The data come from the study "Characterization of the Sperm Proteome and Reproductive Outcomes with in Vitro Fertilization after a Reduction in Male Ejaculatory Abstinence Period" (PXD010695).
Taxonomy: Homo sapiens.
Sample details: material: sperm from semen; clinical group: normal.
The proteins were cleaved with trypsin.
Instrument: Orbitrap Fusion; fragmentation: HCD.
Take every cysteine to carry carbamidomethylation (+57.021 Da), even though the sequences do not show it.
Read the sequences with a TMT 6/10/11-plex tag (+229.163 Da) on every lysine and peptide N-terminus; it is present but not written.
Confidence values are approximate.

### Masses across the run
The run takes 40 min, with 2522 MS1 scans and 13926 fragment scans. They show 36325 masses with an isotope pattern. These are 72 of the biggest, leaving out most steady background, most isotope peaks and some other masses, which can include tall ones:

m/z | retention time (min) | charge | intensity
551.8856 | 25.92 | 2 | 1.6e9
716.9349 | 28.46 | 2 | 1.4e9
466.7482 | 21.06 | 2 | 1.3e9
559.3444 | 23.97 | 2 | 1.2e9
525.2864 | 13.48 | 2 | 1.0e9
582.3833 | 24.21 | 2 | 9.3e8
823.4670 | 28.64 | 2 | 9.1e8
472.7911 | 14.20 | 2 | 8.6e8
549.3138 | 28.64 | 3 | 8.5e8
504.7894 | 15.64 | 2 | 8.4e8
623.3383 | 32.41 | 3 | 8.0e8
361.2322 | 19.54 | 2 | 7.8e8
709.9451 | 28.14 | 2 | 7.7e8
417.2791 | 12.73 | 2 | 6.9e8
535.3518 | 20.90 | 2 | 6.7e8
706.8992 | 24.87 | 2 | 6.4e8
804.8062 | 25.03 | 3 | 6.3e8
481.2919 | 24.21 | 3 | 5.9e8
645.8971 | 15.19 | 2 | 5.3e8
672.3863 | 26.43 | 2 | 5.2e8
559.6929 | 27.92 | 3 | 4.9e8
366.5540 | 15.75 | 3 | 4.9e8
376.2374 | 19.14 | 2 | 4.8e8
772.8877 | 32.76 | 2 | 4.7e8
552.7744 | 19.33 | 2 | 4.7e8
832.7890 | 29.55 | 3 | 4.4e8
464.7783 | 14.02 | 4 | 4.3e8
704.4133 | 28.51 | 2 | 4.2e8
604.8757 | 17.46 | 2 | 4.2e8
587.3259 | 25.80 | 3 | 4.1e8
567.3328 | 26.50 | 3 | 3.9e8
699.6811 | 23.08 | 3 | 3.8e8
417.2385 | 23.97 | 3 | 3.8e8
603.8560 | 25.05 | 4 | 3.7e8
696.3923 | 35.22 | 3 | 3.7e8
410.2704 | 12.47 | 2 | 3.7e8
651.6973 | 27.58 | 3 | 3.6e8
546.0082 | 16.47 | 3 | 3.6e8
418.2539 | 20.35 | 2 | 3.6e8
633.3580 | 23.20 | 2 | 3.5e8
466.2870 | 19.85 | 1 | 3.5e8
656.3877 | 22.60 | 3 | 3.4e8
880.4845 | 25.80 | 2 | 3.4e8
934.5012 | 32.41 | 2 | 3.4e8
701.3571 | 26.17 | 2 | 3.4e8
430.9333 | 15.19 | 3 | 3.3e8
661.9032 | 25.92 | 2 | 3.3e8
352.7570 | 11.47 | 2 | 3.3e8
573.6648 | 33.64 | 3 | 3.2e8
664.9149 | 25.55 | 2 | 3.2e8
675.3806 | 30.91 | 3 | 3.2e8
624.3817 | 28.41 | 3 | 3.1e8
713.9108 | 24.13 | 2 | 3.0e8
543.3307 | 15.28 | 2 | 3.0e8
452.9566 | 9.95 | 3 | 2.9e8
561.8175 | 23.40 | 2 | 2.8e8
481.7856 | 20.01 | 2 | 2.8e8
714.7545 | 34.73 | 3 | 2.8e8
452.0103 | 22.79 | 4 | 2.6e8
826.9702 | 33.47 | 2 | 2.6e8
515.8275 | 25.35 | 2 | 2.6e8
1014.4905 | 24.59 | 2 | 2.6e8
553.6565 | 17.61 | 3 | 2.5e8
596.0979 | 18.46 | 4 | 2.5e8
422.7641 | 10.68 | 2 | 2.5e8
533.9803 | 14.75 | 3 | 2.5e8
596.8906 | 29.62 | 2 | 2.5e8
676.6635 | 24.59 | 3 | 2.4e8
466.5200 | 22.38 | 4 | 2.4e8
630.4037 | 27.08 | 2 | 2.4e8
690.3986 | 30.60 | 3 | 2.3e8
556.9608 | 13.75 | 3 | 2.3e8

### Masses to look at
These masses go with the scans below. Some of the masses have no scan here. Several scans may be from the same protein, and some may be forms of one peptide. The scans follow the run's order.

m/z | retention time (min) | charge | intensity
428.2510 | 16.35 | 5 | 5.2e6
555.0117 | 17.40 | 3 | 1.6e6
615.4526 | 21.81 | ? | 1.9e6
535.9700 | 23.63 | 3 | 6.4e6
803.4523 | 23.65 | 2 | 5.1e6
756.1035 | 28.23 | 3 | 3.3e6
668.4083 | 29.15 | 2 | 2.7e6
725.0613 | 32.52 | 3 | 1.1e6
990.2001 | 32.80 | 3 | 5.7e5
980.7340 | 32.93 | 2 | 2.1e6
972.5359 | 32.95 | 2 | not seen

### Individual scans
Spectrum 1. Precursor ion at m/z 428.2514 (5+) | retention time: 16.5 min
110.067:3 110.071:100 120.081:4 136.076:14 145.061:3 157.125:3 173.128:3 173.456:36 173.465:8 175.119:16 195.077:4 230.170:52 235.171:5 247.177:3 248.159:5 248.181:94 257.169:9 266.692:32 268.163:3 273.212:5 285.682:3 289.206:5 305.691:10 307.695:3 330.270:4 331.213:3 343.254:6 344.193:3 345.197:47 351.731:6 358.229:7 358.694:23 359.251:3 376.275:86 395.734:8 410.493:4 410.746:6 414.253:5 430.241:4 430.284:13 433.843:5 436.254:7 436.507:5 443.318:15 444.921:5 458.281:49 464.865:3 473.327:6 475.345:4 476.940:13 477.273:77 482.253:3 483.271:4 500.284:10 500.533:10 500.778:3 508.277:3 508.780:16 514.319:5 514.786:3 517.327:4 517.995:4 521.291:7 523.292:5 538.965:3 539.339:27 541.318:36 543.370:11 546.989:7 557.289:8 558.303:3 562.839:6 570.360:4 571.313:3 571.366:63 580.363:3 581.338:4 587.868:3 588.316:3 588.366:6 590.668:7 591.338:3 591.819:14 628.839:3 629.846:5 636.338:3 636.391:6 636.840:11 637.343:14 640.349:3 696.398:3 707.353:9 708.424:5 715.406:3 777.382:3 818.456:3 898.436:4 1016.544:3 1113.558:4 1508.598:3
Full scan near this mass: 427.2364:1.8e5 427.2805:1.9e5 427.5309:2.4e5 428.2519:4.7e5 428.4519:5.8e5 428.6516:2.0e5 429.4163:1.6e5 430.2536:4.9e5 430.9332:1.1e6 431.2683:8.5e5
ID: none found

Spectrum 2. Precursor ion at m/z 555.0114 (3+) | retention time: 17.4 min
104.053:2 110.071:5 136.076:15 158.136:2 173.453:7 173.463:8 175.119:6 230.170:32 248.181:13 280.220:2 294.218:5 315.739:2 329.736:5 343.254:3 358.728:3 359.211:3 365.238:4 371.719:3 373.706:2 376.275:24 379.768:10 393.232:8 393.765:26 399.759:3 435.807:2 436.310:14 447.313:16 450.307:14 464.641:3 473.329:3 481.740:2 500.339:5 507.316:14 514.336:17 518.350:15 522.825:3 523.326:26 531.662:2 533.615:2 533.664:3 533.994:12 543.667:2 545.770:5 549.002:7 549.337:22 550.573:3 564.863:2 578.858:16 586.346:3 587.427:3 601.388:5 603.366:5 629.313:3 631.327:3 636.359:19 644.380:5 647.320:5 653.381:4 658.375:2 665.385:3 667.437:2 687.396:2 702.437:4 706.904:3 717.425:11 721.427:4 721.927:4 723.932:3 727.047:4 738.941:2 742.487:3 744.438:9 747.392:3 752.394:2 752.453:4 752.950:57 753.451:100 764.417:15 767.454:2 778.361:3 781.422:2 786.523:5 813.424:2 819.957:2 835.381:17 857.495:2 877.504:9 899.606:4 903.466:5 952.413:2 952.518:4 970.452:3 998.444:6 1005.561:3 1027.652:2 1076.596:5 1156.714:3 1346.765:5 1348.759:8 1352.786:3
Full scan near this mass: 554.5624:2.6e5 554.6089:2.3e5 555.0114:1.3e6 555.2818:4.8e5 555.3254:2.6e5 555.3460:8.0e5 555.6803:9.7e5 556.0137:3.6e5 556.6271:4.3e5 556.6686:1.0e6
ID: KAQIQEMK
Match confidence: almost certain
Alternatives: n/a
Source protein: Coiled-coil domain-containing protein 25 (CCDC25, Q86WR0)
Annotation: {"y1": 376.275, "y2": 507.316, "y3": 636.359, "y4": 764.417, "y5": 877.504, "y6": 1005.561, "y7": 1076.596, "b1": 587.427, "b1++": 294.218, "b2++": 329.736, "b3": 786.523, "b3++": 393.765, "b4": 899.606, "b4++": 450.307, "b5++": 514.336, "b6": 1156.714, "b6++": 578.858, "b7++": 644.380, "y4-NH3": 747.392, "y4-H2O++": 373.706, "prec-H2O+++": 549.002, "prec-NH3+++": 549.337, "imm(M)": 104.053, "whole tag": 230.170}
Probably mixed in: DNSTMGYM(ox)AAK, 3+, precursor 554.95. Ions: y2 447.313, y3 518.350, b4 647.320, y4 665.385, b5 778.361, b6 835.381, b7 998.444

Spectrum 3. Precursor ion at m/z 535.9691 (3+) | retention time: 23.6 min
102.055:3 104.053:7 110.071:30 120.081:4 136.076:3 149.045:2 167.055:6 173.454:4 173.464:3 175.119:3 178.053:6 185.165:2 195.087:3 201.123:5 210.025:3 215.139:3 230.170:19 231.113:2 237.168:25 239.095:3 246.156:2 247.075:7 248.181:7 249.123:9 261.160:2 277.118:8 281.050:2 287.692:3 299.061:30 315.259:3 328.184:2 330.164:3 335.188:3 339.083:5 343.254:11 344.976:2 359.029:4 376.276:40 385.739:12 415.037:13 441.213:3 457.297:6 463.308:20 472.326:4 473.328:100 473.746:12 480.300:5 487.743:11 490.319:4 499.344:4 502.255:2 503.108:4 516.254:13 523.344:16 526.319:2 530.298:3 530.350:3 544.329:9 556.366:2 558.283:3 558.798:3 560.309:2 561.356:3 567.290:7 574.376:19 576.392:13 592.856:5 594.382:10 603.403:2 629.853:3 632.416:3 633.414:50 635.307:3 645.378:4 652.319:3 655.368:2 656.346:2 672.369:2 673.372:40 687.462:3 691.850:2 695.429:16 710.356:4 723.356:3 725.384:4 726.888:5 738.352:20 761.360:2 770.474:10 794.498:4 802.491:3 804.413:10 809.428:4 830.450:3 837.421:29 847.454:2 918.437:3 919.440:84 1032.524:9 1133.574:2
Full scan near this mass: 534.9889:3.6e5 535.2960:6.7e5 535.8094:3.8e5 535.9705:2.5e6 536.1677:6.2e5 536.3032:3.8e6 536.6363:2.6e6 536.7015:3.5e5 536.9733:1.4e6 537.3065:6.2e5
ID: LNSEMDITPK
Match confidence: almost certain
Alternatives: n/a
Source protein: Myoferlin (MYOF, Q9NZM1)
Annotation: {"y1": 376.276, "y2": 473.328, "y2++": 237.168, "y3": 574.376, "y3++": 287.692, "y4": 687.462, "y5": 802.491, "b1": 343.254, "b2": 457.297, "b3": 544.329, "b4": 673.372, "b5": 804.413, "b6": 919.440, "b7": 1032.524, "b8": 1133.574, "y3-H2O": 556.366, "b3-H2O": 526.319, "b4-H2O": 655.368, "b4-NH3": 656.346, "a1": 315.259, "a4": 645.378, "prec-NH3+++": 530.298, "int IT": 215.139, "int MD": 247.075, "int DIT": 330.164, "imm(E)": 102.055, "imm(M)": 104.053, "whole tag": 230.170}

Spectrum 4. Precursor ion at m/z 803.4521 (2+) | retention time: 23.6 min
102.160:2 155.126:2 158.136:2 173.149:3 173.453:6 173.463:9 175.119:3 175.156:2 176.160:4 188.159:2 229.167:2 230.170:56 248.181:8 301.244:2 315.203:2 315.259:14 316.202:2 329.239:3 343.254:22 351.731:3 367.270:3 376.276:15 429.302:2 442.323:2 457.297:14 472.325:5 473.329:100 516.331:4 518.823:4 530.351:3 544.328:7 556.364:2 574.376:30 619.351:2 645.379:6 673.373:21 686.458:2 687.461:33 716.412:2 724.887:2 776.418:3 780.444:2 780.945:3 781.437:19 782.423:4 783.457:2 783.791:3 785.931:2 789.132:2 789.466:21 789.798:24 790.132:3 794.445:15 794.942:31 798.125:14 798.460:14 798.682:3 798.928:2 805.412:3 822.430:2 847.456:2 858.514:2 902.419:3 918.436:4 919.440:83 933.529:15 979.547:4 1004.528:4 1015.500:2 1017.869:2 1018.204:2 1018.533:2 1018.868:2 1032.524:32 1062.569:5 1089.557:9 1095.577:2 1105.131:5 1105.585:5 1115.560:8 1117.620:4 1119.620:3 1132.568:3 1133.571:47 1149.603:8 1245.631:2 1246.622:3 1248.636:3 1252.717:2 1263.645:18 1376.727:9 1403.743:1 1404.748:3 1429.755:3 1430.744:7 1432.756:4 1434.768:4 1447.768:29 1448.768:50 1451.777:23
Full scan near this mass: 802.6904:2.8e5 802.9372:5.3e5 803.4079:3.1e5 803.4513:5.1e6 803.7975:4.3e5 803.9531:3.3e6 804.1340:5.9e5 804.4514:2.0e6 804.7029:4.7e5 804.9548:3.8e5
Same neutral mass as scan 3, in a different charge state and at about the same time. The peaks in common include that scan's b4, b6, b7, b8, y1, y2, y3 and y4.
ID: LNSEMDITPK
Match confidence: almost certain
Alternatives: n/a
Source protein: Myoferlin (MYOF, Q9NZM1)
Annotation: {"y1": 376.276, "y2": 473.329, "y3": 574.376, "y4": 687.461, "y6": 933.529, "y7": 1062.569, "y8": 1149.603, "y9": 1263.645, "b1": 343.254, "b2": 457.297, "b3": 544.328, "b4": 673.373, "b6": 919.440, "b7": 1032.524, "b8": 1133.571, "y3-H2O": 556.364, "y8-NH3": 1132.568, "y9-H2O": 1245.631, "y9-NH3": 1246.622, "b6-NH3": 902.419, "b7-NH3": 1015.500, "b8-H2O": 1115.560, "a1": 315.259, "a2": 429.302, "a3": 516.331, "a4": 645.379, "a7": 1004.528, "prec-H2O++": 794.445, "prec-NH3++": 794.942, "whole tag": 230.170}

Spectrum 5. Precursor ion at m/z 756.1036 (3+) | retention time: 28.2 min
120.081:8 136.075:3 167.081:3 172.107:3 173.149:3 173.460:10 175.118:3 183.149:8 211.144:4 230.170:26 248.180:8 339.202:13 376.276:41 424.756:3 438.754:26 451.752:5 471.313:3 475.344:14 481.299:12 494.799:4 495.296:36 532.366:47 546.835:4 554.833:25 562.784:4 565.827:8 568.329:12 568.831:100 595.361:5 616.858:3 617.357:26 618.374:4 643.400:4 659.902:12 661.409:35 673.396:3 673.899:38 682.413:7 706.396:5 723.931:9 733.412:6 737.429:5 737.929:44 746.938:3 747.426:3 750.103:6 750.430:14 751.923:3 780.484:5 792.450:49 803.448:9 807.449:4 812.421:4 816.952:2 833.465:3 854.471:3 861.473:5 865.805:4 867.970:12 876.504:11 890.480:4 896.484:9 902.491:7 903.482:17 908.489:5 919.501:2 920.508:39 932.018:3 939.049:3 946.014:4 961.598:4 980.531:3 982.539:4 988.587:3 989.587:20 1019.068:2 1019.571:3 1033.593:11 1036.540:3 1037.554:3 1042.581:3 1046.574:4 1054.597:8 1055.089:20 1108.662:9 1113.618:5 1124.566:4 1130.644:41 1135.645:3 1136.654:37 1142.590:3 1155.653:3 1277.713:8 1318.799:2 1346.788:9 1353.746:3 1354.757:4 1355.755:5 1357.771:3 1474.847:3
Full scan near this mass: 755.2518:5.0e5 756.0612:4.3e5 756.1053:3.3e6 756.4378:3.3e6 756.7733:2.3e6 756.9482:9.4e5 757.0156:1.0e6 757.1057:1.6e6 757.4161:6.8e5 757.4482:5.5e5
ID: CKELFPIQMEGVK
Match confidence: almost certain
Alternatives: n/a
Source protein: Mitochondrial import receptor subunit TOM40 homolog (TOMM40, O96008)
Annotation: {"y1": 376.276, "y2": 475.344, "y3": 532.366, "y4": 661.409, "y5": 792.450, "y6": 920.508, "y7": 1033.593, "y8": 1130.644, "y8++": 565.827, "y9": 1277.713, "y12++": 939.049, "b3": 876.504, "b3++": 438.754, "b4": 989.587, "b4++": 495.296, "b5": 1136.654, "b5++": 568.831, "b6++": 617.357, "b7": 1346.788, "b7++": 673.899, "b8": 1474.847, "b8++": 737.929, "b9++": 803.448, "b10++": 867.970, "b11++": 896.484, "b12++": 946.014, "y4-H2O": 643.400, "y6-H2O": 902.491, "y6-NH3": 903.482, "y6-H2O++": 451.752, "y8-NH3": 1113.618, "a5": 1108.662, "a7": 1318.799, "prec-H2O+++": 750.103, "prec-NH3+++": 750.430, "int PI-CO": 183.149, "int PI": 211.144, "int PIQ": 339.202, "imm(F)": 120.081, "whole tag": 230.170}

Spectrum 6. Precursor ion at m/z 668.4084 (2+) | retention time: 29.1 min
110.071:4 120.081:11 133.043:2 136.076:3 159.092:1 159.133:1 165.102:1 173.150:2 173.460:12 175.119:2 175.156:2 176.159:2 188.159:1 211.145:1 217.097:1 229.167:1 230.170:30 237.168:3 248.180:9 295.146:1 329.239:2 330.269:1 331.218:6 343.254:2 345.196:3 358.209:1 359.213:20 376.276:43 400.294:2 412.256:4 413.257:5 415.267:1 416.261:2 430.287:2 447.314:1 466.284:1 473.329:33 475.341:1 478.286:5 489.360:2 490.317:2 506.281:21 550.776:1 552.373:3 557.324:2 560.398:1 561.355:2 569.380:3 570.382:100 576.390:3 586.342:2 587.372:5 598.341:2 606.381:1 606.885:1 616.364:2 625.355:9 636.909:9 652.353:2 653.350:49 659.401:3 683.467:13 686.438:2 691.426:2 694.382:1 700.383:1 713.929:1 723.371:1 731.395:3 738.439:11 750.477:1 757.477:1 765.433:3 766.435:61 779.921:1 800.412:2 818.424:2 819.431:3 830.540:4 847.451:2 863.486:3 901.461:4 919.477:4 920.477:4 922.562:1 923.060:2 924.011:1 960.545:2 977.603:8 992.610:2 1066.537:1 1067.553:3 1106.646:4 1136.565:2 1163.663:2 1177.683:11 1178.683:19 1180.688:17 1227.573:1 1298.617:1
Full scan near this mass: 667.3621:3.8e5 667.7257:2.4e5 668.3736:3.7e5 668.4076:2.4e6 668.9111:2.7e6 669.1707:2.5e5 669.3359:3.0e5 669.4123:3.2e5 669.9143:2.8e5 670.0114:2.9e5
ID: EFFLPPK
Match confidence: almost certain
Alternatives: n/a
Source protein: Myoferlin (MYOF, Q9NZM1)
Annotation: {"y1": 376.276, "y2": 473.329, "y3": 570.382, "y4": 683.467, "y5": 830.540, "y6": 977.603, "b1": 359.213, "b2": 506.281, "b3": 653.350, "b4": 766.435, "b5": 863.486, "b6": 960.545, "y3-H2O": 552.373, "a1": 331.218, "a2": 478.286, "a3": 625.355, "a4": 738.439, "prec-H2O++": 659.401, "int LP": 211.145, "int FF": 295.146, "imm(F)": 120.081, "whole tag": 230.170}

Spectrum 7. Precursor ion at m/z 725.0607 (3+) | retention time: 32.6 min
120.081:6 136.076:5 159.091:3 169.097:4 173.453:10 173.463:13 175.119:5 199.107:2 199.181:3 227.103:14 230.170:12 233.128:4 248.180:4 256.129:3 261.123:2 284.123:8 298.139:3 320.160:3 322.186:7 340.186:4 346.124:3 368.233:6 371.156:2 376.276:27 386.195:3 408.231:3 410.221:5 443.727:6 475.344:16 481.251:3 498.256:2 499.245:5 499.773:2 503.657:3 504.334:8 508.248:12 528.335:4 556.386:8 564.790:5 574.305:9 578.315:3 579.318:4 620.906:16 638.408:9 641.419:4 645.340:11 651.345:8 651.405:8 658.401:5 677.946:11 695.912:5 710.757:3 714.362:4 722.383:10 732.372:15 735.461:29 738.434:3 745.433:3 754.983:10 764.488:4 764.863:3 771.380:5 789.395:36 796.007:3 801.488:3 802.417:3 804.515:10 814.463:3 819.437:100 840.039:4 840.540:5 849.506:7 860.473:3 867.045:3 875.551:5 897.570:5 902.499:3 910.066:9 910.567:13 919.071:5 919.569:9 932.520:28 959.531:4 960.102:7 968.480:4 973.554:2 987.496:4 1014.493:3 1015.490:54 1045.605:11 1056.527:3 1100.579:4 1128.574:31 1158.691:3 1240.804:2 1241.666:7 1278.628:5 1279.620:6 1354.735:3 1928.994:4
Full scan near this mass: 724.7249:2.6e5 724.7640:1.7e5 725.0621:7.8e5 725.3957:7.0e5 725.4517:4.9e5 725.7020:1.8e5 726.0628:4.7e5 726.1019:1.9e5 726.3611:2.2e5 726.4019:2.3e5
ID: TQDASGPELILPASIEFR
Match confidence: almost certain
Alternatives: n/a
Source protein: Afadin (AFDN, P55196)
Annotation: {"y1": 175.119, "y2": 322.186, "y5": 651.345, "y6": 722.383, "y7": 819.437, "y7++": 410.221, "y8": 932.520, "y9": 1045.605, "y10": 1158.691, "b3": 574.305, "b4": 645.340, "b5": 732.372, "b6": 789.395, "b8": 1015.490, "b9": 1128.574, "b10": 1241.666, "b11": 1354.735, "b5-H2O": 714.362, "b6-H2O": 771.380, "a8": 987.496, "a9": 1100.579, "int PA": 169.097, "int PE-CO": 199.107, "int PE": 227.103, "int PAS": 256.129, "int GPE": 284.123, "int PEL": 340.186, "int SGPE": 371.156, "int PASIE": 498.256, "imm(F)": 120.081, "whole tag": 230.170}

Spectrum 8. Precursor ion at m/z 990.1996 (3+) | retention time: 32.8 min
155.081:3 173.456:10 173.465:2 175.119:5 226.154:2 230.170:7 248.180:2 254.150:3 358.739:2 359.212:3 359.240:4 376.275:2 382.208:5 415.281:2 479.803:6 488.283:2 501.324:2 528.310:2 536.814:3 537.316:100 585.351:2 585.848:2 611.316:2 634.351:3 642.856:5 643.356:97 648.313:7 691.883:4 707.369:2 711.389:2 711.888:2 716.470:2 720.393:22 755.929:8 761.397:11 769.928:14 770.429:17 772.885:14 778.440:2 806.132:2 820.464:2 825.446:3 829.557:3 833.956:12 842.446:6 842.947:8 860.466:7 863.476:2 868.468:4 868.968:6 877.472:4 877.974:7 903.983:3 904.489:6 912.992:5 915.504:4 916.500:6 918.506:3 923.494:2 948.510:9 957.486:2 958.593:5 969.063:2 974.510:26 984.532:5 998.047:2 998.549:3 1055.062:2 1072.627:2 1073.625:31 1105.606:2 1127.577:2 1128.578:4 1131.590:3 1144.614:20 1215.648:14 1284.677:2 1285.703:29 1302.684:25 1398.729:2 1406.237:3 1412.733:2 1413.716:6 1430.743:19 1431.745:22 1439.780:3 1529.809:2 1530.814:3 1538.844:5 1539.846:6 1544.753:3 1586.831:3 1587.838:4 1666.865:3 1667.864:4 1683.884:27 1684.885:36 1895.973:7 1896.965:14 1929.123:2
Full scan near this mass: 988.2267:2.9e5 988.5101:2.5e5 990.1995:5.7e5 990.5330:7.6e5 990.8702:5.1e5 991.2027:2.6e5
ID: EKLEDPDPGVQSAAVNVICELAR
Match confidence: almost certain
Alternatives: n/a
Source protein: AP-3 complex subunit delta-1 (AP3D1, O14617)
Annotation: {"y1": 175.119, "y3": 359.240, "y4": 488.283, "y5": 648.313, "y6": 761.397, "y7": 860.466, "y8": 974.510, "y10": 1144.614, "y11": 1215.648, "y12": 1302.684, "y13": 1430.743, "y14": 1529.809, "y15": 1586.831, "y16": 1683.884, "y16++": 842.446, "y18": 1895.973, "b1": 359.212, "b2": 716.470, "b2++": 358.739, "b3": 829.557, "b3++": 415.281, "b4": 958.593, "b4++": 479.803, "b5": 1073.625, "b5++": 537.316, "b6++": 585.848, "b7": 1285.703, "b7++": 643.356, "b8++": 691.883, "b9": 1439.780, "b9++": 720.393, "b10": 1538.844, "b10++": 769.928, "b11++": 833.956, "b12++": 877.472, "b13++": 912.992, "b14++": 948.510, "b15++": 998.047, "b16++": 1055.062, "y8-NH3": 957.486, "y12-H2O": 1284.677, "y13-H2O": 1412.733, "y13-NH3": 1413.716, "y16-NH3": 1666.865, "b5-H2O++": 528.310, "b7-H2O++": 634.351, "b9-H2O++": 711.389, "b11-NH3++": 825.446, "b12-H2O++": 868.468, "b13-H2O++": 903.983, "prec-NH3+++": 984.532, "int PG": 155.081, "int PGV": 254.150, "int PGVQ": 382.208, "whole tag": 230.170, "b9-H2O++ isotope": 711.888, "b10++ isotope": 770.429, "y16++ isotope": 842.947, "b12-H2O++ isotope": 868.968, "b12++ isotope": 877.974, "b13-H2O++ isotope": 904.489, "b15++ isotope": 998.549, "y13 isotope": 1431.745, "y14 isotope": 1530.814, "b10 isotope": 1539.846, "y15 isotope": 1587.838, "y16-NH3 isotope": 1667.864, "y16 isotope": 1684.885, "y18 isotope": 1896.965}

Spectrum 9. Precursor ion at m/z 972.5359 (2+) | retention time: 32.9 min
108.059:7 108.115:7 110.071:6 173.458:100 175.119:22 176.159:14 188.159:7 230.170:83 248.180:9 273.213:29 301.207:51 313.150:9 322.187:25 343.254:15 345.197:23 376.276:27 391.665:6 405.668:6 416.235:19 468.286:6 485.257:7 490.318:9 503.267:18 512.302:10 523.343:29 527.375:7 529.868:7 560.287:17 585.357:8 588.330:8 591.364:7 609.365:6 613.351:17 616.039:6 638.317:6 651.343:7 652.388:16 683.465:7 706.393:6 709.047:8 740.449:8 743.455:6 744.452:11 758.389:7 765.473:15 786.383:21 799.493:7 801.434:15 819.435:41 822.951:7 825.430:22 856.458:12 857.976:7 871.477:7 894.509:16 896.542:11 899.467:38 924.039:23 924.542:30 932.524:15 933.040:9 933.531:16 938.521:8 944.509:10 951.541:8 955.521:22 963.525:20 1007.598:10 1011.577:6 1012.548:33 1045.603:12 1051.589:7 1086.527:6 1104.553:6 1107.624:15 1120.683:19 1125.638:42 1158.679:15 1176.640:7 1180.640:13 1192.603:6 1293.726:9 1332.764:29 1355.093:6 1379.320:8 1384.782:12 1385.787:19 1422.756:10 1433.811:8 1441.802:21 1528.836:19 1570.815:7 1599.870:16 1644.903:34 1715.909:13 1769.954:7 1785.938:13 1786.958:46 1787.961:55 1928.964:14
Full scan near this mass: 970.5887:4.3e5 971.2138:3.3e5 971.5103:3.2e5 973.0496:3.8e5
Against scan 7, this peptide measures about 229.10 Da lighter. Shared peaks include scan 7's y1, y2, y5, y7, y8, y9 and y10. Shifted by that mass: that scan's b3 to 345.197 (b1 here), b4 to 416.235 (b2 here), b5 to 503.267 (b3 here), b6 to 560.287 (b4 here), b8 to 786.383 (b6 here).
ID: DASGPELILPASIEFR
Match confidence: almost certain
Alternatives: n/a
Source protein: Afadin (AFDN, P55196)
Annotation: {"y1": 175.119, "y2": 322.187, "y5": 651.343, "y7": 819.435, "y8": 932.524, "y9": 1045.603, "y10": 1158.679, "y12": 1384.782, "y13": 1441.802, "y14": 1528.836, "y15": 1599.870, "b1": 345.197, "b2": 416.235, "b3": 503.267, "b4": 560.287, "b6": 786.383, "b7": 899.467, "b8": 1012.548, "b9": 1125.638, "b11": 1293.726, "b15": 1769.954, "b3-H2O": 485.257, "b9-H2O": 1107.624, "a6": 758.389, "a7": 871.477, "prec-H2O++": 963.525, "int ASGP": 313.150, "whole tag": 230.170, "y8 isotope": 933.531, "y12 isotope": 1385.787}

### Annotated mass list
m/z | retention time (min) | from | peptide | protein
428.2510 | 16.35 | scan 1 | unknown | -
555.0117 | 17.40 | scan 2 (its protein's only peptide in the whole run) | KAQIQEMK | CCDC25 (rests on one peptide)
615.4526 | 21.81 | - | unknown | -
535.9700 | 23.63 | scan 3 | LNSEMDITPK | MYOF
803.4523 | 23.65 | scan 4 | LNSEMDITPK | MYOF
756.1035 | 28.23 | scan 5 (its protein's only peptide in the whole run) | CKELFPIQMEGVK | TOMM40 (rests on one peptide)
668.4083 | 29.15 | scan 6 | EFFLPPK | MYOF
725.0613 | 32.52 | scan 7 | TQDASGPELILPASIEFR | AFDN
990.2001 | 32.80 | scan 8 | EKLEDPDPGVQSAAVNVICELAR | AP3D1
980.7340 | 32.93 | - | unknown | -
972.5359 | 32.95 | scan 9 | DASGPELILPASIEFR | AFDN

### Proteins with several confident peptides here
- Scans 3, 4 and 6: 2 peptides of Myoferlin (MYOF, Q9NZM1). These scans cover residues 897-903 and 1238-1247 of its 2061 residues.
- Scans 7 and 9: 2 peptides of Afadin (AFDN, P55196). These scans cover residues 591-608 of its 1824 residues.